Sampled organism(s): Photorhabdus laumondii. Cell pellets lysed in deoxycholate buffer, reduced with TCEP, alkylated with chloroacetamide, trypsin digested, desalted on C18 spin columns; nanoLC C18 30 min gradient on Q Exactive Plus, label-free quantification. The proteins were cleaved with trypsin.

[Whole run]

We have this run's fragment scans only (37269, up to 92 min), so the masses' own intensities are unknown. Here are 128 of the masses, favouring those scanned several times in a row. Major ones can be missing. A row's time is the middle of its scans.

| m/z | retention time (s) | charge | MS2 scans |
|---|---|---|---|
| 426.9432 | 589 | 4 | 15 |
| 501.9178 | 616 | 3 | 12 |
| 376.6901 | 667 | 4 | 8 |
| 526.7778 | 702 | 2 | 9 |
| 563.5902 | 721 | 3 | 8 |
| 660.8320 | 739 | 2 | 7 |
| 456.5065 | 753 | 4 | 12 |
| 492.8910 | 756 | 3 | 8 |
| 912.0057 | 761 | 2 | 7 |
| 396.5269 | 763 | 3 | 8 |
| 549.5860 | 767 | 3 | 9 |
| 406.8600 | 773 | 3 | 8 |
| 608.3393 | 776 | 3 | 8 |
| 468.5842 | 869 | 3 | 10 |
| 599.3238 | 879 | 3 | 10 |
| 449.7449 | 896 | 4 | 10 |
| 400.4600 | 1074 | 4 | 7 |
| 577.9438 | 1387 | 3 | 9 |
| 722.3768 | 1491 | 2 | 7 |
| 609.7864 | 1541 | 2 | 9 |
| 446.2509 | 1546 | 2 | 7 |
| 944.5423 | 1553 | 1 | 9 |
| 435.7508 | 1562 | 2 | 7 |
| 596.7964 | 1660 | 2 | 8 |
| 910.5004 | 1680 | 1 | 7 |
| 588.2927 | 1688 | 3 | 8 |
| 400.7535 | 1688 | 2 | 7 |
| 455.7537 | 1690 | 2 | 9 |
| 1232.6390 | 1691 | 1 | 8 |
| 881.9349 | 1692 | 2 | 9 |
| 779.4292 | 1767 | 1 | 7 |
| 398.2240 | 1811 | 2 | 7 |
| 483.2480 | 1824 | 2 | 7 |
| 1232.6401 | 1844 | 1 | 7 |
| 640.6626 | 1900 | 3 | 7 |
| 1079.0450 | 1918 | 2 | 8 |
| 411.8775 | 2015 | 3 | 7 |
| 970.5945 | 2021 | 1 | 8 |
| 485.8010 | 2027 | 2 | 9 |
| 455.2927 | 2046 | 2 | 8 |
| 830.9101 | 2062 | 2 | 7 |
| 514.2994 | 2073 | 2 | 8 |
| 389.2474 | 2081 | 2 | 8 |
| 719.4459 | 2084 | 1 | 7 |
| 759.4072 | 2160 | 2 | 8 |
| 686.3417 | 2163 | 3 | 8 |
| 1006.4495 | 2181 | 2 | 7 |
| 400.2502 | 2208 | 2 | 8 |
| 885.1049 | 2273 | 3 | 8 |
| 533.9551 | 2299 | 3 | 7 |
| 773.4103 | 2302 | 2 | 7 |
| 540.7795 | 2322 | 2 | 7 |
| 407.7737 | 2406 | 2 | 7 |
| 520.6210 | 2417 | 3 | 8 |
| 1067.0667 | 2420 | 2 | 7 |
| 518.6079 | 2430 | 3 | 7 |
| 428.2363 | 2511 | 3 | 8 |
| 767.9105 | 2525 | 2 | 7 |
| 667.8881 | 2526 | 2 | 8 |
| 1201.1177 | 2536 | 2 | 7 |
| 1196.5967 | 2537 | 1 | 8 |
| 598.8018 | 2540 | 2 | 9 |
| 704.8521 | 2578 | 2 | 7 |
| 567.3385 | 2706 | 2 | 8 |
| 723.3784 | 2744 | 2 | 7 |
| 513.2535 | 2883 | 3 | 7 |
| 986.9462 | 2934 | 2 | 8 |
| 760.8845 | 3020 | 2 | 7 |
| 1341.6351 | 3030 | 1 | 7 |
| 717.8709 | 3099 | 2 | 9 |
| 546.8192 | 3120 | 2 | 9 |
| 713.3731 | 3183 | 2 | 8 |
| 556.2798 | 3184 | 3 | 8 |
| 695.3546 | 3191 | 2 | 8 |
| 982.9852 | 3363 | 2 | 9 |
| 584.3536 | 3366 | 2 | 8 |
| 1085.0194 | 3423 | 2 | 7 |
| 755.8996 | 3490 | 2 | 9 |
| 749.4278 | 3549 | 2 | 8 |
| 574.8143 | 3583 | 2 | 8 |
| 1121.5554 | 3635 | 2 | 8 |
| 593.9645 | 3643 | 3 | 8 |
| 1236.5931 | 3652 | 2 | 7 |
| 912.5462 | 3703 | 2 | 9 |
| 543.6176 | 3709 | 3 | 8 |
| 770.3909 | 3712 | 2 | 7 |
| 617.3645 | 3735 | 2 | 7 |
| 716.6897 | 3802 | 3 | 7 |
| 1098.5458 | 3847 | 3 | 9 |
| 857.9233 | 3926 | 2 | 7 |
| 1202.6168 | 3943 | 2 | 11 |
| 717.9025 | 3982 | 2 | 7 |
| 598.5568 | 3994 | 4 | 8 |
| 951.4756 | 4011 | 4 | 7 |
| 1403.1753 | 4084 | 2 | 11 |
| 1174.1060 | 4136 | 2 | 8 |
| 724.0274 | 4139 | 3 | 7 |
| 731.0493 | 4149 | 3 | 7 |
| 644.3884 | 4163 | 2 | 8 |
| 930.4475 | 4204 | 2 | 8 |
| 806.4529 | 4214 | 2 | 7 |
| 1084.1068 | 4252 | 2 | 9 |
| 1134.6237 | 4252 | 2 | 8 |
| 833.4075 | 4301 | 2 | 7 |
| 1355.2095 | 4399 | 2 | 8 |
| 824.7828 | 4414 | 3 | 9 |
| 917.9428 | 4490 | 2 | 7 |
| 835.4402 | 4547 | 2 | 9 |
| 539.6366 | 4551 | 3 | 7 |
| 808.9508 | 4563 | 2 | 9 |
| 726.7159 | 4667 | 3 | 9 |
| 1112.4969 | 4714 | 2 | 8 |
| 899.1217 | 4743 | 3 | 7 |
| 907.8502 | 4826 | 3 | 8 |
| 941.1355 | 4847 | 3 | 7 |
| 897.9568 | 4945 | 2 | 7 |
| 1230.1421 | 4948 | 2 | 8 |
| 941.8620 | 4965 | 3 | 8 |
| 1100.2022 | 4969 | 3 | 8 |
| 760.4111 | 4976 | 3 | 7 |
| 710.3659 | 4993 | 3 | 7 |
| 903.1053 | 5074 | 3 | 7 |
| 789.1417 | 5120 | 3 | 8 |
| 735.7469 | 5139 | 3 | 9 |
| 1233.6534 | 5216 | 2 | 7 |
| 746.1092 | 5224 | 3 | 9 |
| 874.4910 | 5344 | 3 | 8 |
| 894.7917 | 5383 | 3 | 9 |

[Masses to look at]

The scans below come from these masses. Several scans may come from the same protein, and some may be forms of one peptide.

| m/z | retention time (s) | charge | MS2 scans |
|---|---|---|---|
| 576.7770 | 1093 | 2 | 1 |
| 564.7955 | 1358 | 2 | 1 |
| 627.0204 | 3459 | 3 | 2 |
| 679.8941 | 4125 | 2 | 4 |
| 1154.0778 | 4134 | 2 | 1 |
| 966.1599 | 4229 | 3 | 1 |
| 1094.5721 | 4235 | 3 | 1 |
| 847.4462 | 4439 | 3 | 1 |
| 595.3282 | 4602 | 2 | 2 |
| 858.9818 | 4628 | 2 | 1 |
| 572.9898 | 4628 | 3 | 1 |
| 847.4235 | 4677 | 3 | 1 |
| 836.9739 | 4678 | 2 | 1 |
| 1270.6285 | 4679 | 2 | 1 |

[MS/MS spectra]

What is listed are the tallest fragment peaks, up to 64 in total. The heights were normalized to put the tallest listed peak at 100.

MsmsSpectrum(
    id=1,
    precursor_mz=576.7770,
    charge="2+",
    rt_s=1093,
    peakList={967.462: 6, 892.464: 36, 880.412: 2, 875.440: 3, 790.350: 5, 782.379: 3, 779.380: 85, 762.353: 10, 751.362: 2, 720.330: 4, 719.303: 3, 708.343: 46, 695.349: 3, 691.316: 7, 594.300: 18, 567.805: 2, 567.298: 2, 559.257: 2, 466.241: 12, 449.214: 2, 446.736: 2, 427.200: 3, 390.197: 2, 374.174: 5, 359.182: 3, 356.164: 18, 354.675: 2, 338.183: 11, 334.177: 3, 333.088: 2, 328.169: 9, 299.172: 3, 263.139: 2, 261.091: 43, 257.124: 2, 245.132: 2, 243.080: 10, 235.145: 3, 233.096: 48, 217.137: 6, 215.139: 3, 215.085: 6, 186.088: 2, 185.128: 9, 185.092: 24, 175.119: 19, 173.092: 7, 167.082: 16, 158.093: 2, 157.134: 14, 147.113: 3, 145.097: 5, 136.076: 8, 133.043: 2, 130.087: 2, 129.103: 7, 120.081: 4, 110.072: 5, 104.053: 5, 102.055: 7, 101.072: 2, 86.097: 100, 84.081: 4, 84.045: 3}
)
Leading candidate: EMIANQQYR (prob. 0.99)
Source protein: FCD domain-containing protein (GPY51_14245, A0A6L9JQG7)
Assigned peaks: 84.045 is imm E-H2O; 86.097 is imm L/I; 101.072 is imm Q; 102.055 is a1; 104.053 is imm M; 136.076 is imm Y; 157.134 is internal IA-CO; 158.093 is y1-NH3; 175.119 is y1; 185.128 is internal IA; 186.088 is internal AN; 217.137 is internal MI-CO; 233.096 is a2; 243.080 is b2-H2O; 245.132 is internal MI; 257.124 is internal QQ; 261.091 is b2; 299.172 is internal IAN; 338.183 is y2; 354.675 is y5 2+; 356.164 is b3-H2O; 374.174 is b3; 390.197 is y6 2+; 427.200 is b4-H2O; 446.736 is y7 2+; 449.214 is y3-NH3; 466.241 is y3; 559.257 is b5; 594.300 is y4; 691.316 is y5-NH3; 708.343 is y5; 762.353 is y6-NH3; 779.380 is y6; 875.440 is y7-NH3; 892.464 is y7

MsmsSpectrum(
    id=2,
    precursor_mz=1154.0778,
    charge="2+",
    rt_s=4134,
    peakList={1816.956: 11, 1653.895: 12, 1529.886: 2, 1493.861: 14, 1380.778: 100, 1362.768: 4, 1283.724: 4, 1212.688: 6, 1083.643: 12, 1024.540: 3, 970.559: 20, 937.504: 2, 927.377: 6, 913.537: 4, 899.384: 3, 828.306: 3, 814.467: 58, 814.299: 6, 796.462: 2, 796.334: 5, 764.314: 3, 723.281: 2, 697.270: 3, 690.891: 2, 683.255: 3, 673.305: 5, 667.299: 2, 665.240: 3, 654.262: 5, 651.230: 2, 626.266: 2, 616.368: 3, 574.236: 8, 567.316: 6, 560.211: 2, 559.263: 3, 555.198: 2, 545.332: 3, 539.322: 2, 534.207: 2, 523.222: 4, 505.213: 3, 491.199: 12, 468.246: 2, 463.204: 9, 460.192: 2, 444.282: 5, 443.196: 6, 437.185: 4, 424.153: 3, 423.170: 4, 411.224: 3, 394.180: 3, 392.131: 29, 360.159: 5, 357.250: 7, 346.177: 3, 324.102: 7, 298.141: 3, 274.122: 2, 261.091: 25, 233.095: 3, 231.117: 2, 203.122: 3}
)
Leading candidate: MEMVYC[Carbamidomethyl]LPAELGVPTATSPLK (prob. 0.99)
Source protein: Arginine repressor (argR, Q7MYW8)
Assigned peaks: 203.122 is internal MV-CO; 231.117 is internal MV; 233.095 is a2; 261.091 is b2; 274.122 is internal C[Carbamidomethyl]L; 298.141 is internal PAE; 324.102 is internal YC[Carbamidomethyl]; 357.250 is y3; 360.159 is internal EMV; 392.131 is b3; 394.180 is internal MVY; 411.224 is internal LPAE; 423.170 is internal VYC[Carbamidomethyl]; 437.185 is internal YC[Carbamidomethyl]L; 444.282 is y4; 463.204 is a4; 468.246 is internal PAELG; 491.199 is b4; 523.222 is internal EMVY; 545.332 is y5; 567.316 is internal PAELGV; 616.368 is y6; 626.266 is a5; 654.262 is b5; 690.891 is y14 2+; 796.462 is y8-H2O; 814.299 is b6; 814.467 is y8; 899.384 is a7; 913.537 is y9; 927.377 is b7; 970.559 is y10; 1083.643 is y11; 1212.688 is y12; 1283.724 is y13; 1362.768 is y14-H2O; 1380.778 is y14; 1493.861 is y15; 1653.895 is y16; 1816.956 is y17

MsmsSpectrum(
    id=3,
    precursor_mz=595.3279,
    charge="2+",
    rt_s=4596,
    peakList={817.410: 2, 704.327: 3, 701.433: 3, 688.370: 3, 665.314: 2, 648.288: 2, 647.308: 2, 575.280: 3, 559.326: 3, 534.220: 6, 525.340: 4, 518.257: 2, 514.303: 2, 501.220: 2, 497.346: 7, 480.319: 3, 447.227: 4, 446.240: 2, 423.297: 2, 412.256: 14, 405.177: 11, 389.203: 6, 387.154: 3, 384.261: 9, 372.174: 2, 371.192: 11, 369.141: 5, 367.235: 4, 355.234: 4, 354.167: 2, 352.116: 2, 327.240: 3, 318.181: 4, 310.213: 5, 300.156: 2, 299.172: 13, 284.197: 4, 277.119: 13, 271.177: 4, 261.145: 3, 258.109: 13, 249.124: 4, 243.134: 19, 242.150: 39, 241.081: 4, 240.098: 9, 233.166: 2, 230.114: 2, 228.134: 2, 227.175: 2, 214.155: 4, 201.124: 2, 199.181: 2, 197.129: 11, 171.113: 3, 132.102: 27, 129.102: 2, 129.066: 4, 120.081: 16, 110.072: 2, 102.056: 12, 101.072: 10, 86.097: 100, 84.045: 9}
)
Leading candidate: GAILGLFEQEL (prob. 0.99)
Source protein: Arginine repressor (argR, Q7MYW8)
Assigned peaks: 84.045 is imm E-H2O; 86.097 is imm L/I; 101.072 is a2; 102.056 is imm E; 120.081 is imm F; 129.066 is b2; 132.102 is y1; 171.113 is internal LG; 199.181 is internal IL-CO; 214.155 is a3; 227.175 is internal IL; 230.114 is internal EQ-CO; 240.098 is internal EQ-H2O; 242.150 is b3; 243.134 is y2-H2O; 249.124 is internal FE-CO; 258.109 is internal EQ; 261.145 is y2; 277.119 is internal FE; 284.197 is internal ILG; 318.181 is internal GLF; 327.240 is a4; 355.234 is b4; 369.141 is internal EQE-H2O; 371.192 is y3-H2O; 372.174 is y3-NH3; 384.261 is a5; 387.154 is internal EQE; 389.203 is y3; 405.177 is internal FEQ; 412.256 is b5; 447.227 is internal GLFE; 497.346 is a6; 501.220 is y4-NH3; 518.257 is internal LFEQ; 525.340 is b6; 534.220 is internal FEQE; 647.308 is y5-H2O; 648.288 is y5-NH3; 665.314 is y5; 817.410 is y7-H2O

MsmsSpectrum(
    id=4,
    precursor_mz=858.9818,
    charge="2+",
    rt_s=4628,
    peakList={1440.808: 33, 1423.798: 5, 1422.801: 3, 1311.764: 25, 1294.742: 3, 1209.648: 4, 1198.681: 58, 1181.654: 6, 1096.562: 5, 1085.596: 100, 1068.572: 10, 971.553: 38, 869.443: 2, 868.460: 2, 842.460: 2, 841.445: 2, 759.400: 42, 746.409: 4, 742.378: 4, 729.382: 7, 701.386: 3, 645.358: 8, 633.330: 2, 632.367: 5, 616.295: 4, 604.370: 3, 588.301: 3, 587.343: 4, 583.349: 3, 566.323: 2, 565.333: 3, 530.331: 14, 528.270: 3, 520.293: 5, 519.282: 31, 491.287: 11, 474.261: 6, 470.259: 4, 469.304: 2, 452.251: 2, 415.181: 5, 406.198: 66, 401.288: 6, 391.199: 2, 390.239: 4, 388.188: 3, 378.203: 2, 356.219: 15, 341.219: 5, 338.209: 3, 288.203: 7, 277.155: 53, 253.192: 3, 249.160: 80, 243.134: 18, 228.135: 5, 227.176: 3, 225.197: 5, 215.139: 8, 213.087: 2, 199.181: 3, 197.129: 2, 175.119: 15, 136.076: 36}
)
Leading candidate: YIELLNLVNDEILR (prob. 0.99)
Source protein: Cell division protein FtsA (ftsA, A0A6L9JPP8)
Assigned peaks: 136.076 is imm Y; 175.119 is y1; 199.181 is internal LL-CO; 215.139 is internal IE-CO; 227.176 is internal LL; 228.135 is internal LN; 243.134 is internal IE; 249.160 is a2; 277.155 is b2; 288.203 is y2; 338.209 is internal IEL-H2O; 341.219 is internal LLN; 356.219 is internal IEL; 378.203 is a3; 388.188 is b3-H2O; 401.288 is y3; 406.198 is b3; 469.304 is internal IELL; 470.259 is internal ELLN; 491.287 is a4; 519.282 is b4; 520.293 is b4 13C; 530.331 is y4; 604.370 is a5; 632.367 is b5; 645.358 is y5; 729.382 is b6-NH3; 742.378 is y6-NH3; 746.409 is b6; 759.400 is y6; 841.445 is y7-NH3; 842.460 is b7-NH3; 971.553 is y8; 1068.572 is y9-NH3; 1085.596 is y9; 1181.654 is y10-NH3; 1198.681 is y10; 1294.742 is y11-NH3; 1311.764 is y11; 1422.801 is y12-H2O; 1423.798 is y12-H2O 13C; 1440.808 is y12

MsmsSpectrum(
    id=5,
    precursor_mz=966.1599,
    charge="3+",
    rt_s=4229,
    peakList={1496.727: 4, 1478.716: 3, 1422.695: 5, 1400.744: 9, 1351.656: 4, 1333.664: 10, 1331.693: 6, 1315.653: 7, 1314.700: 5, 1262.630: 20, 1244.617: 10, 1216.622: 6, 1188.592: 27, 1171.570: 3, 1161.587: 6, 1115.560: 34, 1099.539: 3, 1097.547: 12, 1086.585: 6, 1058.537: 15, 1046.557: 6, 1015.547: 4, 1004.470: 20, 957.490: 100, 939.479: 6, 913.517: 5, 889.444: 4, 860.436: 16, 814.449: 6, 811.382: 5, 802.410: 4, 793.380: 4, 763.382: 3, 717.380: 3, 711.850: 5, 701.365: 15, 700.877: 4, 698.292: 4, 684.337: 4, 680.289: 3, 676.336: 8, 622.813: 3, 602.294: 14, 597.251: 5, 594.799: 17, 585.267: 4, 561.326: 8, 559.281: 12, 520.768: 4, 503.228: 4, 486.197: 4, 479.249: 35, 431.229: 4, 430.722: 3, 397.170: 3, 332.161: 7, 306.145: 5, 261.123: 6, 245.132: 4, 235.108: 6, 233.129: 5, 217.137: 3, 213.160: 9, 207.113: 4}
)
Leading candidate: VIPYAGNVVTSDIAYAFGTPPSDAETIK (prob. 0.99)
Source protein: Cell division protein FtsA (ftsA, A0A6L9JPP8)
Assigned peaks: 207.113 is internal YA-CO; 213.160 is b2; 233.129 is internal PY-CO; 235.108 is internal YA; 261.123 is internal PY; 306.145 is internal AYA; 332.161 is internal PYA; 397.170 is internal PPSD; 430.722 is y8 2+; 431.229 is y8 2+ 13C; 479.249 is y9 2+; 503.228 is internal PYAGN; 520.768 is y10-H2O 2+; 561.326 is y5; 597.251 is internal PPSDAE; 602.294 is internal PYAGNV; 622.813 is y12-H2O 2+; 763.382 is y7; 814.449 is b8; 860.436 is y8; 889.444 is y17-H2O 2+; 913.517 is b9; 939.479 is y9-H2O; 957.490 is y9; 1058.537 is y10; 1097.547 is y11-H2O; 1115.560 is y11; 1216.622 is b12; 1244.617 is y12-H2O; 1262.630 is y12; 1315.653 is y13-H2O; 1333.664 is y13; 1400.744 is b14; 1478.716 is y14-H2O; 1496.727 is y14

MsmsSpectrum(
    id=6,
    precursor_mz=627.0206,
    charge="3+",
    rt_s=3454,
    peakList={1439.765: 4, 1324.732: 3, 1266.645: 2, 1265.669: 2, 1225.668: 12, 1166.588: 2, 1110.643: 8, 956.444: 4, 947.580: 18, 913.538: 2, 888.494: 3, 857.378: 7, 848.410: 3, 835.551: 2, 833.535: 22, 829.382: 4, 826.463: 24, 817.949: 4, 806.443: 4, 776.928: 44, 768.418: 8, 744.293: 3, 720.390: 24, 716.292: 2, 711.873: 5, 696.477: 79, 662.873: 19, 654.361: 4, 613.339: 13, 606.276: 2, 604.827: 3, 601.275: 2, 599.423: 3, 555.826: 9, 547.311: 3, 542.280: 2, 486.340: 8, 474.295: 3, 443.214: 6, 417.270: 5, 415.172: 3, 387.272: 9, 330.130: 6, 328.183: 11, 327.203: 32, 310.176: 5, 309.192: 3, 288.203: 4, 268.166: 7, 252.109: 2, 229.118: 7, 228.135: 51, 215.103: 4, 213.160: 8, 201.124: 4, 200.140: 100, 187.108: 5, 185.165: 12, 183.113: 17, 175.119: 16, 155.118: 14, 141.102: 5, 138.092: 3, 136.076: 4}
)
Leading candidate: NLVLDVDYNHPIVVIR (prob. 0.99)
Source protein: Arginine repressor (argR, Q7MYW8)
Assigned peaks: 136.076 is imm Y; 175.119 is y1; 185.165 is internal LV-CO; 187.108 is internal DV-CO; 200.140 is a2; 201.124 is internal LD-CO; 213.160 is internal LV; 215.103 is internal DV; 228.135 is b2; 229.118 is internal LD; 252.109 is internal NH; 288.203 is y2; 309.192 is b3-H2O; 310.176 is b3-NH3; 327.203 is b3; 328.183 is internal VLD; 330.130 is internal DVD; 387.272 is y3; 415.172 is internal YNH; 417.270 is y7 2+; 443.214 is internal LDVD; 474.295 is y8 2+; 486.340 is y4; 547.311 is y9-NH3 2+; 555.826 is y9 2+; 599.423 is y5; 604.827 is y10-NH3 2+; 613.339 is y10 2+; 662.873 is y11 2+; 696.477 is y6; 711.873 is y12-NH3 2+; 720.390 is y12 2+; 768.418 is y13-NH3 2+; 776.928 is y13 2+; 817.949 is y14-NH3 2+; 826.463 is y14 2+; 833.535 is y7; 947.580 is y8; 1110.643 is y9; 1225.668 is y10; 1324.732 is y11; 1439.765 is y12

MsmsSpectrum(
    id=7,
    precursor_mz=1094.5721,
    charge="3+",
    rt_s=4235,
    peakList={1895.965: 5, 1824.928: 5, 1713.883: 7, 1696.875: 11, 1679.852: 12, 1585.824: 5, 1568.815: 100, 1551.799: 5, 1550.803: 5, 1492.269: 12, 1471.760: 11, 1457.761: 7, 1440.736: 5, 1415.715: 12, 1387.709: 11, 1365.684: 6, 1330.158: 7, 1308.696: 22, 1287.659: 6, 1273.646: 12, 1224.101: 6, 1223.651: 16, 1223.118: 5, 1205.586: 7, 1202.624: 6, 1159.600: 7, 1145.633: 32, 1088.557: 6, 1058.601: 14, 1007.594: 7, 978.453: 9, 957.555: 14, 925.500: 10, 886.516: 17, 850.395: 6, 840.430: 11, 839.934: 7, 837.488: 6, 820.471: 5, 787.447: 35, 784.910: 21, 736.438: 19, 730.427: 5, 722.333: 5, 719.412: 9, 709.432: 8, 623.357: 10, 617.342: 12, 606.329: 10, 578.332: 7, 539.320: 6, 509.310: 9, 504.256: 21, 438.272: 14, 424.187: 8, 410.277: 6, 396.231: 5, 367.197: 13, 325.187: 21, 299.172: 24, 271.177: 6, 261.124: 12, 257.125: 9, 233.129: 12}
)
Leading candidate: IGQPLNITGLTDYAQQPYYSTAVGLLHYGK (prob. 0.99)
Source protein: Cell division protein FtsA (ftsA, A0A6L9JPP8)
Assigned peaks: 233.129 is internal PY-CO; 257.125 is internal QQ; 261.124 is internal PY; 271.177 is a3; 299.172 is b3; 325.187 is internal PLN; 367.197 is y3; 396.231 is internal GQPL; 424.187 is internal PYY; 438.272 is internal PLNI; 504.256 is y4; 509.310 is b5; 539.320 is internal PLNIT; 606.329 is b6-NH3; 617.342 is y5; 623.357 is b6; 719.412 is b7-NH3; 730.427 is y6; 736.438 is b7; 784.910 is y14 2+; 787.447 is y7; 837.488 is b8; 839.934 is y15-H2O 2+; 840.430 is y15-NH3 2+; 886.516 is y8; 957.555 is y9; 1007.594 is b10; 1058.601 is y10; 1088.557 is precursor-H2O 3+; 1145.633 is y11; 1223.118 is y22 2+; 1273.646 is y23 2+; 1308.696 is y12; 1440.736 is b14-NH3; 1457.761 is b14; 1471.760 is y13; 1492.269 is y27 2+; 1550.803 is y14-H2O; 1551.799 is y14-NH3; 1568.815 is y14; 1585.824 is b15; 1679.852 is y15-NH3; 1696.875 is y15; 1713.883 is b16; 1824.928 is y16; 1895.965 is y17

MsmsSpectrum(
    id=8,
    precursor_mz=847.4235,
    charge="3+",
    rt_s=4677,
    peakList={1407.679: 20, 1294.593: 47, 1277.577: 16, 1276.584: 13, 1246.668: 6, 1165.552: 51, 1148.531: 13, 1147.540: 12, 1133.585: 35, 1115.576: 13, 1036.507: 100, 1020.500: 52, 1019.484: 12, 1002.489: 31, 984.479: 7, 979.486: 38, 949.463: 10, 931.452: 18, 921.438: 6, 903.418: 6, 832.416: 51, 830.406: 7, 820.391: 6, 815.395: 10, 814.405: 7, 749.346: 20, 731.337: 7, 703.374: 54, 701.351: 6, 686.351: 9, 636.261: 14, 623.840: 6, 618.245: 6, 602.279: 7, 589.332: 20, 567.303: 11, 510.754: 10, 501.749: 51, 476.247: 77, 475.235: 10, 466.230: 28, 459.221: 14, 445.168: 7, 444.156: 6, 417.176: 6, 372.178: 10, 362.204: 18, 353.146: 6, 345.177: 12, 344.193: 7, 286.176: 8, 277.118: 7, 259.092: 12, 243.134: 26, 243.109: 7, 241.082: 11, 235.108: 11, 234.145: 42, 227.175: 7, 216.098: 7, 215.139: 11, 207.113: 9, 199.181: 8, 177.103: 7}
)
Leading candidate: FSSQGEIVTALLEEGFENINQSK (prob. 0.99)
Source protein: Arginine repressor (argR, Q7MYW8)
Assigned peaks: 199.181 is internal LL-CO; 207.113 is a2; 215.139 is internal EI-CO; 216.098 is internal SQ; 227.175 is internal LL; 234.145 is y2; 235.108 is b2; 241.082 is internal EE-H2O; 243.109 is internal NQ; 243.134 is internal EI; 259.092 is internal EE; 277.118 is internal FE; 286.176 is internal TAL; 344.193 is y3-H2O; 345.177 is y3-NH3; 362.204 is y3; 372.178 is internal LEE; 459.221 is y4-NH3; 476.247 is y4; 589.332 is y5; 636.261 is b6; 686.351 is y6-NH3; 703.374 is y6; 731.337 is b7-H2O; 749.346 is b7; 814.405 is y7-H2O; 815.395 is y7-NH3; 830.406 is b8-H2O; 832.416 is y7; 931.452 is b9-H2O; 949.463 is b9; 979.486 is y8; 1002.489 is b10-H2O; 1019.484 is y9-NH3; 1020.500 is b10; 1036.507 is y9; 1115.576 is b11-H2O; 1133.585 is b11; 1147.540 is y10-H2O; 1148.531 is y10-NH3; 1165.552 is y10; 1246.668 is b12; 1276.584 is y11-H2O; 1277.577 is y11-NH3; 1294.593 is y11; 1407.679 is y12

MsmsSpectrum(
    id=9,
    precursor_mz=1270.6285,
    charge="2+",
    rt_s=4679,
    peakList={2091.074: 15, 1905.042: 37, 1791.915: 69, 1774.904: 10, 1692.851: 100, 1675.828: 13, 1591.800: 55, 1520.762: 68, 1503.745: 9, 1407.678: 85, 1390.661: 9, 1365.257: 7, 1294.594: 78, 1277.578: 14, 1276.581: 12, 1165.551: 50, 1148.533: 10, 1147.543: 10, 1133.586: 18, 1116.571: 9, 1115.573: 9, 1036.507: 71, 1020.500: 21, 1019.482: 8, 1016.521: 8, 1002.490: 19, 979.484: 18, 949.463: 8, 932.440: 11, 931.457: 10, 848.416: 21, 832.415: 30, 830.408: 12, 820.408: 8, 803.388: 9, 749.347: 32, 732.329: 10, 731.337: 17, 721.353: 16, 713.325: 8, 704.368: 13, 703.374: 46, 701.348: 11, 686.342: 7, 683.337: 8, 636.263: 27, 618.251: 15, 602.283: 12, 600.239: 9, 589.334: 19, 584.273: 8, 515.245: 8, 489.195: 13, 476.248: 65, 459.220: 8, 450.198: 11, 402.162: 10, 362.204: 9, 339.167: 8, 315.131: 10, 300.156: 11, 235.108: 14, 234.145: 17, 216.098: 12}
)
Same neutral mass as scan 8, at another charge and at about the same time. Shared peaks include scan 8's y5, y6, y7, y8, y9, y10, y11 and y12.
Leading candidate: FSSQGEIVTALLEEGFENINQSK (prob. 0.99)
Source protein: Arginine repressor (argR, Q7MYW8)
Assigned peaks: 216.098 is internal SQ; 234.145 is y2; 235.108 is b2; 300.156 is internal GEI; 315.131 is internal QGE; 362.204 is y3; 402.162 is internal SQGE; 450.198 is b4; 459.220 is y4-NH3; 476.248 is y4; 589.334 is y5; 618.251 is b6-H2O; 636.263 is b6; 686.342 is y6-NH3; 703.374 is y6; 704.368 is y6 13C; 721.353 is a7; 731.337 is b7-H2O; 732.329 is b7-H2O 13C; 749.347 is b7; 830.408 is b8-H2O; 832.415 is y7; 848.416 is b8; 931.457 is b9-H2O; 932.440 is b9-NH3; 949.463 is b9; 979.484 is y8; 1002.490 is b10-H2O; 1019.482 is y9-NH3; 1020.500 is b10; 1036.507 is y9; 1115.573 is b11-H2O; 1116.571 is b11-H2O 13C; 1133.586 is b11; 1147.543 is y10-H2O; 1148.533 is y10-NH3; 1165.551 is y10; 1276.581 is y11-H2O; 1277.578 is y11-NH3; 1294.594 is y11; 1390.661 is y12-NH3; 1407.678 is y12; 1503.745 is y13-NH3; 1520.762 is y13; 1591.800 is y14; 1675.828 is y15-NH3; 1692.851 is y15; 1774.904 is y16-NH3; 1791.915 is y16; 2091.074 is y19

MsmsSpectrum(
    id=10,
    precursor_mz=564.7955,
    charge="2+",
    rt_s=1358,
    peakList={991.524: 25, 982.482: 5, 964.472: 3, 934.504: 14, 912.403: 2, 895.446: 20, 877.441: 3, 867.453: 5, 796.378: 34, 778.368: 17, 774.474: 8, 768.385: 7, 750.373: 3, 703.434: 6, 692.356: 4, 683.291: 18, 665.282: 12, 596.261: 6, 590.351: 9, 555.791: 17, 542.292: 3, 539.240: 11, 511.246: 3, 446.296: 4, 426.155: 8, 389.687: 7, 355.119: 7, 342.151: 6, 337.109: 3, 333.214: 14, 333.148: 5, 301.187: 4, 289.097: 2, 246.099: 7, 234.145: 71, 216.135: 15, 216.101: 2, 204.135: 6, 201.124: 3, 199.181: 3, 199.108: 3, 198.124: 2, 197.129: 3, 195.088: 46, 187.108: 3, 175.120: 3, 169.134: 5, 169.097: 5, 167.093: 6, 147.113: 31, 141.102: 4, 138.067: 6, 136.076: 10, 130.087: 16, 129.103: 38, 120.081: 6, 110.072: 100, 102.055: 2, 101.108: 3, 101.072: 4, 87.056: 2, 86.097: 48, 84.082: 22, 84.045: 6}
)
Leading candidate: HGC[Carbamidomethyl]ALGSLVSK (prob. 0.99)
Source protein: Cell division protein FtsA (ftsA, A0A6L9JPP8)
Assigned peaks: 84.082 is imm K-NH3; 86.097 is imm L/I; 101.108 is imm K; 110.072 is imm H; 129.103 is y1-H2O; 130.087 is y1-NH3; 147.113 is y1; 167.093 is a2; 169.097 is internal VS-H2O; 187.108 is internal VS; 195.088 is b2; 201.124 is internal SL; 216.135 is y2-H2O; 234.145 is y2; 289.097 is internal GC[Carbamidomethyl]A; 333.148 is b7-H2O 2+; 333.214 is y3; 337.109 is b3-H2O; 342.151 is b7 2+; 355.119 is b3; 389.687 is b8-H2O 2+; 426.155 is b4; 446.296 is y4; 511.246 is a5; 539.240 is b5; 555.791 is precursor-H2O 2+; 590.351 is y6; 596.261 is b6; 665.282 is b7-H2O; 683.291 is b7; 703.434 is y7; 768.385 is a8; 774.474 is y8; 778.368 is b8-H2O; 796.378 is b8; 867.453 is a9; 877.441 is b9-H2O; 895.446 is b9; 934.504 is y9; 964.472 is b10-H2O; 982.482 is b10; 991.524 is y10

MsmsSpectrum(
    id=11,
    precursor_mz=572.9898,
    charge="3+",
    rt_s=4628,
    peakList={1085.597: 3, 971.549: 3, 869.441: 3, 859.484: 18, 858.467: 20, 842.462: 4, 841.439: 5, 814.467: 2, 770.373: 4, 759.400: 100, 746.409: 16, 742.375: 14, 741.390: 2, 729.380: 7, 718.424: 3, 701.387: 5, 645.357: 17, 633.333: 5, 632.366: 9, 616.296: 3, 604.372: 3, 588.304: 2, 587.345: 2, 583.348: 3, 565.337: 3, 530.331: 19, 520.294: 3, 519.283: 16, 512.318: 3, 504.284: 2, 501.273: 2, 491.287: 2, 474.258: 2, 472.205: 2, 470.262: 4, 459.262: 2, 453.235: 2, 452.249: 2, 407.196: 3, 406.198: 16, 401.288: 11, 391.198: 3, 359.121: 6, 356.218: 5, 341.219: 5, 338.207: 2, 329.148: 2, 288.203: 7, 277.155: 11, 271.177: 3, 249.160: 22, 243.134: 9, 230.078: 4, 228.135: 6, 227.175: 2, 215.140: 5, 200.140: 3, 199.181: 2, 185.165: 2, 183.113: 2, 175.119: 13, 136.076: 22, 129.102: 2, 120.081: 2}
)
Same neutral mass as scan 4, in a different charge state and at about the same time. The peaks in common include scan 4's y1, y2, y3, y4, y5, y6, y8 and y9.
Leading candidate: YIELLNLVNDEILR (prob. 0.99)
Source protein: Cell division protein FtsA (ftsA, A0A6L9JPP8)
Assigned peaks: 136.076 is imm Y; 175.119 is y1; 199.181 is internal LL-CO; 200.140 is internal LN-CO; 215.140 is internal IE-CO; 227.175 is internal LL; 228.135 is internal LN; 230.078 is internal ND; 243.134 is internal IE; 249.160 is a2; 271.177 is y2-NH3; 277.155 is b2; 288.203 is y2; 329.148 is internal VND; 338.207 is internal IEL-H2O; 341.219 is internal LLN; 356.218 is internal IEL; 359.121 is internal NDE; 401.288 is y3; 406.198 is b3; 407.196 is b3 13C; 470.262 is internal ELLN; 472.205 is internal NDEI; 491.287 is a4; 501.273 is b4-H2O; 512.318 is y4-H2O; 519.283 is b4; 520.294 is b4 13C; 530.331 is y4; 604.372 is a5; 632.366 is b5; 645.357 is y5; 718.424 is a6; 729.380 is b6-NH3; 741.390 is y6-H2O; 742.375 is y6-NH3; 746.409 is b6; 759.400 is y6; 841.439 is y7-NH3; 842.462 is b7-NH3; 858.467 is y7; 859.484 is y7 13C; 971.549 is y8; 1085.597 is y9

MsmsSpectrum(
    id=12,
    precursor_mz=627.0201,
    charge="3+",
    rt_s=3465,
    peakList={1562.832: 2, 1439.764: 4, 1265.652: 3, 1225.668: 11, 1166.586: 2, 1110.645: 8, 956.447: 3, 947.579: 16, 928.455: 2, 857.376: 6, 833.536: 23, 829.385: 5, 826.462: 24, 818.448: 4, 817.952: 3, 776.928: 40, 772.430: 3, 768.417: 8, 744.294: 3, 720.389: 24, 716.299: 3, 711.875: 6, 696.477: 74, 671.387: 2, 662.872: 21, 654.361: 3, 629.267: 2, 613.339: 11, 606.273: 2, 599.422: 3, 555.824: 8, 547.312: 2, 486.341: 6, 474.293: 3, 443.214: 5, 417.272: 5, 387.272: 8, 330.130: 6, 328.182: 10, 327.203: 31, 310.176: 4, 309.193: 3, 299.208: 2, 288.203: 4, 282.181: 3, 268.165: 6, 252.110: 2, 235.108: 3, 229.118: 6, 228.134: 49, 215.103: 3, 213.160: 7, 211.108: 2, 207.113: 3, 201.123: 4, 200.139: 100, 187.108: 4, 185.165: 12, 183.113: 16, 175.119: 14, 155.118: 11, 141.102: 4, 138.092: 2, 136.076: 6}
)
The same precursor as scan 6 and at about the same time. The peaks in common include that scan's y9 2+, y10, y10 2+, y11 2+, y12, y12 2+, y13 2+ and y14 2+.
Leading candidate: NLVLDVDYNHPIVVIR (prob. 0.99)
Source protein: Arginine repressor (argR, Q7MYW8)
Assigned peaks: 136.076 is imm Y; 175.119 is y1; 185.165 is internal LV-CO; 187.108 is internal DV-CO; 200.139 is a2; 201.123 is internal LD-CO; 211.108 is b2-NH3; 213.160 is internal LV; 215.103 is internal DV; 228.134 is b2; 229.118 is internal LD; 252.110 is internal NH; 288.203 is y2; 299.208 is a3; 309.193 is b3-H2O; 310.176 is b3-NH3; 327.203 is b3; 328.182 is internal VLD; 330.130 is internal DVD; 387.272 is y3; 417.272 is y7 2+; 443.214 is internal LDVD; 474.293 is y8 2+; 486.341 is y4; 547.312 is y9-NH3 2+; 555.824 is y9 2+; 599.422 is y5; 613.339 is y10 2+; 662.872 is y11 2+; 696.477 is y6; 711.875 is y12-NH3 2+; 720.389 is y12 2+; 768.417 is y13-NH3 2+; 776.928 is y13 2+; 817.952 is y14-NH3 2+; 818.448 is y14-NH3 2+ 13C; 826.462 is y14 2+; 833.536 is y7; 947.579 is y8; 1110.645 is y9; 1225.668 is y10; 1439.764 is y12

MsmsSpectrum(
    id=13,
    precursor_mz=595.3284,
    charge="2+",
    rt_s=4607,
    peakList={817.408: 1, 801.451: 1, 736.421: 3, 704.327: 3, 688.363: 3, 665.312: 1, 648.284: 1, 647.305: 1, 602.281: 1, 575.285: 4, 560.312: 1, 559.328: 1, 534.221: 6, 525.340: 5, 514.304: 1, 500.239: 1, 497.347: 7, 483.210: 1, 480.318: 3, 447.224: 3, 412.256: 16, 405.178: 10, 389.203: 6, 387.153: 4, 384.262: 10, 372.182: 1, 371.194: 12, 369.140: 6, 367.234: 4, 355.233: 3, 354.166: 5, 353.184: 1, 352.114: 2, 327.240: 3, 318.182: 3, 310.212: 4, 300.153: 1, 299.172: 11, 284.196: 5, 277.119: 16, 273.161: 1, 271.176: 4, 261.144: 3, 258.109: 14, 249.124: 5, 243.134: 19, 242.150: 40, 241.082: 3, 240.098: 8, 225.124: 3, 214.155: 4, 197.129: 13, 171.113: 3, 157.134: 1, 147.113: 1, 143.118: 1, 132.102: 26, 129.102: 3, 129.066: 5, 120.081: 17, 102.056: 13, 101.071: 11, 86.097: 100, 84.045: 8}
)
Same precursor as scan 3 and at about the same time. The peaks in common include that scan's b3, b4, b5, b6, y1, y2, y3 and y5.
Leading candidate: GAILGLFEQEL (prob. 0.99)
Source protein: Arginine repressor (argR, Q7MYW8)
Assigned peaks: 84.045 is imm E-H2O; 86.097 is imm L/I; 101.071 is a2; 102.056 is imm E; 120.081 is imm F; 129.066 is b2; 132.102 is y1; 143.118 is internal LG-CO; 171.113 is internal LG; 214.155 is a3; 240.098 is internal EQ-H2O; 242.150 is b3; 243.134 is y2-H2O; 249.124 is internal FE-CO; 258.109 is internal EQ; 261.144 is y2; 277.119 is internal FE; 284.196 is internal ILG; 318.182 is internal GLF; 327.240 is a4; 355.233 is b4; 369.140 is internal EQE-H2O; 371.194 is y3-H2O; 384.262 is a5; 387.153 is internal EQE; 389.203 is y3; 405.178 is internal FEQ; 412.256 is b5; 447.224 is internal GLFE; 497.347 is a6; 500.239 is y4-H2O; 525.340 is b6; 534.221 is internal FEQE; 647.305 is y5-H2O; 648.284 is y5-NH3; 665.312 is y5; 801.451 is b8; 817.408 is y7-H2O

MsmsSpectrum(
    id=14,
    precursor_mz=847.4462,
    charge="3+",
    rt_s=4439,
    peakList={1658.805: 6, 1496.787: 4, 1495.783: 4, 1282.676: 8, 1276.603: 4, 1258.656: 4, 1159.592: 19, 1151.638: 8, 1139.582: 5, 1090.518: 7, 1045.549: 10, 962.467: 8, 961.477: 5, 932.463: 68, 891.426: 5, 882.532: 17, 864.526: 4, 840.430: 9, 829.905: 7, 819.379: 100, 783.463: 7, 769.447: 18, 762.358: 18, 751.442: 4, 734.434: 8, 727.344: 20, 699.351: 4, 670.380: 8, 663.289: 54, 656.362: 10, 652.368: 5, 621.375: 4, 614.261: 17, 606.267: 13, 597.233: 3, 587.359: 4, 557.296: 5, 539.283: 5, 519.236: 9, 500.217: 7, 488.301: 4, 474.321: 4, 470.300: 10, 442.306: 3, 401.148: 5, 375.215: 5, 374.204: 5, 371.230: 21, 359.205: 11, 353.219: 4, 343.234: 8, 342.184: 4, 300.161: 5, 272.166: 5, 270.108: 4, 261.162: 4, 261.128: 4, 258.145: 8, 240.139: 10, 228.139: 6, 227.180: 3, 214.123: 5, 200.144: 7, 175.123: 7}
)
Leading candidate: VSALVGEILPDGMVNIIGVGSC[Carbamidomethyl]PSR (prob. 0.99)
Source protein: Cell division protein FtsA (ftsA, A0A6L9JPP8)
Assigned peaks: 200.144 is internal NI-CO; 214.123 is internal VN; 227.180 is internal IL; 228.139 is internal NI; 258.145 is b3; 270.108 is internal PDG; 272.166 is internal SAL; 300.161 is internal GEI; 343.234 is a4; 353.219 is b4-H2O; 359.205 is y3; 371.230 is b4; 401.148 is internal PDGM; 442.306 is a5; 470.300 is b5; 500.217 is internal PDGMV; 519.236 is y4; 606.267 is y5; 614.261 is internal PDGMVN; 656.362 is b7; 663.289 is y6; 751.442 is b8-H2O; 762.358 is y7; 769.447 is b8; 819.379 is y8; 829.905 is y16 2+; 864.526 is b9-H2O; 882.532 is b9; 932.463 is y9; 1045.549 is y10; 1151.638 is b12; 1159.592 is y11; 1258.656 is y12; 1282.676 is b13; 1495.783 is b15; 1496.787 is b15 13C; 1658.805 is y16

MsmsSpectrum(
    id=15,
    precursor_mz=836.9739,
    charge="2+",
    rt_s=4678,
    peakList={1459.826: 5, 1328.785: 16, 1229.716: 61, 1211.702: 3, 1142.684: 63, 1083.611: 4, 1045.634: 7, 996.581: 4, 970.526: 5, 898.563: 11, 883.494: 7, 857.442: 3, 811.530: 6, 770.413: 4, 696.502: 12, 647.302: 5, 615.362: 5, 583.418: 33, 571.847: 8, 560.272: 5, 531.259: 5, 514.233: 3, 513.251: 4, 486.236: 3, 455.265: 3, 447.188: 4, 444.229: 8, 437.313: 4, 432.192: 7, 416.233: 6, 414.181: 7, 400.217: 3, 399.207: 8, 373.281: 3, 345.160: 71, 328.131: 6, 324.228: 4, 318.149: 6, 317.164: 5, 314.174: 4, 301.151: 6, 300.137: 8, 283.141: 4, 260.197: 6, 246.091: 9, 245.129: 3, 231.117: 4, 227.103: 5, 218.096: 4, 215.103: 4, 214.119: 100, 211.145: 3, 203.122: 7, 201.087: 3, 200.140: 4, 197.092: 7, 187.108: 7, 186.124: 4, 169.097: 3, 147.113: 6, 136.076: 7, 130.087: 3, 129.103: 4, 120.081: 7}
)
Leading candidate: VNMVSPFSDLPLLLK (prob. 0.99)
Source protein: a variant or close relative of Fimbria/pilus periplasmic chaperone (GPY51_07490, A0A6L9JLT2)
Assigned peaks: 120.081 is imm F; 129.103 is y1-H2O; 130.087 is y1-NH3; 147.113 is y1; 169.097 is internal VS-H2O; 186.124 is a2; 187.108 is internal VS; 197.092 is b2-NH3; 203.122 is internal MV-CO; 211.145 is internal LP; 214.119 is b2; 218.096 is internal NM-CO; 231.117 is internal MV; 245.129 is internal PF; 246.091 is internal NM; 260.197 is y2; 300.137 is internal MVS-H2O; 317.164 is a3; 318.149 is internal MVS; 324.228 is internal LPL; 328.131 is b3-NH3; 345.160 is b3; 373.281 is y3; 416.233 is a4; 432.192 is internal NMVS; 437.313 is internal LPLL; 444.229 is b4; 447.188 is internal PFSD; 513.251 is b5-H2O; 514.233 is b5-NH3; 531.259 is b5; 560.272 is internal PFSDL; 571.847 is y10 2+; 583.418 is y5; 615.362 is y11 2+; 696.502 is y6; 811.530 is y7; 898.563 is y8; 1045.634 is y9; 1142.684 is y10; 1211.702 is y11-H2O; 1229.716 is y11; 1328.785 is y12; 1459.826 is y13

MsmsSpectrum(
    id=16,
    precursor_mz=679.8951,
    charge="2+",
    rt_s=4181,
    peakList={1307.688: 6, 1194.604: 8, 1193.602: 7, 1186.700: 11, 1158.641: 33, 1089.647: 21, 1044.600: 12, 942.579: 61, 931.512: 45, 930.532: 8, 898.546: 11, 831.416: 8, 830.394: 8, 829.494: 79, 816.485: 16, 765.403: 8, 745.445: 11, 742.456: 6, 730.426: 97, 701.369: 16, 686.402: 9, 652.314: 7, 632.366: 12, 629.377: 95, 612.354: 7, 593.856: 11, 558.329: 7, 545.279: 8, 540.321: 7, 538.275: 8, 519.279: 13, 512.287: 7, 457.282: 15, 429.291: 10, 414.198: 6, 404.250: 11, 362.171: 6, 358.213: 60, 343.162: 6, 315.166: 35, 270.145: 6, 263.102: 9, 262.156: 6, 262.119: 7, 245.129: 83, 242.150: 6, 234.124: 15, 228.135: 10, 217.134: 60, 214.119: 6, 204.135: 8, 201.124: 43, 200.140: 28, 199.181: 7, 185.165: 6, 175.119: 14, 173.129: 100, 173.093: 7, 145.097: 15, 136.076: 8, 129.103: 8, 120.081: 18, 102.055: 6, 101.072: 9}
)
Leading candidate: TAPFLVTPPLFR (prob. 0.99)
Source protein: Fimbria/pilus periplasmic chaperone (GPY51_07490, A0A6L9JLT2)
Assigned peaks: 120.081 is imm F; 145.097 is a2; 173.093 is b2; 175.119 is y1; 242.150 is a3; 270.145 is b3; 358.213 is internal PFL; 457.282 is internal PFLV; 512.287 is b5-H2O; 558.329 is internal PFLVT; 593.856 is y10 2+; 612.354 is y5-NH3; 829.494 is y7; 942.579 is y8; 1089.647 is y9; 1186.700 is y10
Another precursor seems to contribute: NFGALLIIGASNVINPHER, charge 3, m/z 679.04; its peaks: 262.119 is b2; 538.275 is y4; 652.314 is y5; 765.403 is y6; 1193.602 is y11

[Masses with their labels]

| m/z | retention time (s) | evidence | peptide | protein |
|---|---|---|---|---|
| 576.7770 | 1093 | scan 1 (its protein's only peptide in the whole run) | EMIANQQYR | FCD domain-containing protein (A0A6L9JQG7) (rests on one peptide) |
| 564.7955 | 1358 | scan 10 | HGC[Carbamidomethyl]ALGSLVSK | ftsA |
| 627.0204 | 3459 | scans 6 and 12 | NLVLDVDYNHPIVVIR | argR |
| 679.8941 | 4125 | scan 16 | TAPFLVTPPLFR | Fimbria/pilus periplasmic chaperone (A0A6L9JLT2) |
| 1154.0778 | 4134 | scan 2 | MEMVYC[Carbamidomethyl]LPAELGVPTATSPLK | argR |
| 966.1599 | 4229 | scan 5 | VIPYAGNVVTSDIAYAFGTPPSDAETIK | ftsA |
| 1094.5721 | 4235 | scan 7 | IGQPLNITGLTDYAQQPYYSTAVGLLHYGK | ftsA |
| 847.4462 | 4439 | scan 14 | VSALVGEILPDGMVNIIGVGSC[Carbamidomethyl]PSR | ftsA |
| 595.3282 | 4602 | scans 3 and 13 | GAILGLFEQEL | argR |
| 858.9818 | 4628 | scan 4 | YIELLNLVNDEILR | ftsA |
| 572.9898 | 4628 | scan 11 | YIELLNLVNDEILR | ftsA |
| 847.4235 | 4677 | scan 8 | FSSQGEIVTALLEEGFENINQSK | argR |
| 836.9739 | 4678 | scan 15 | VNMVSPFSDLPLLLK | a variant or close relative of Fimbria/pilus periplasmic chaperone (A0A6L9JLT2) |
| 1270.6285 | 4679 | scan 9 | FSSQGEIVTALLEEGFENINQSK | argR |

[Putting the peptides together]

- Scans 2, 3, 6, 8, 9, 12 and 13: 4 peptides of Arginine repressor (argR, Q7MYW8). These scans cover residues 23-45, 63-99 and 146-156 of its 156 residues.
- Scans 4, 5, 7, 10, 11 and 14: 5 peptides of Cell division protein FtsA (ftsA, A0A6L9JPP8). These scans cover residues 20-44, 231-258, 261-271, 301-314 and 358-387 of its 418 residues.
- Scans 15 and 16: 2 peptides of Fimbria/pilus periplasmic chaperone (GPY51_07490, A0A6L9JLT2) or of its close relatives.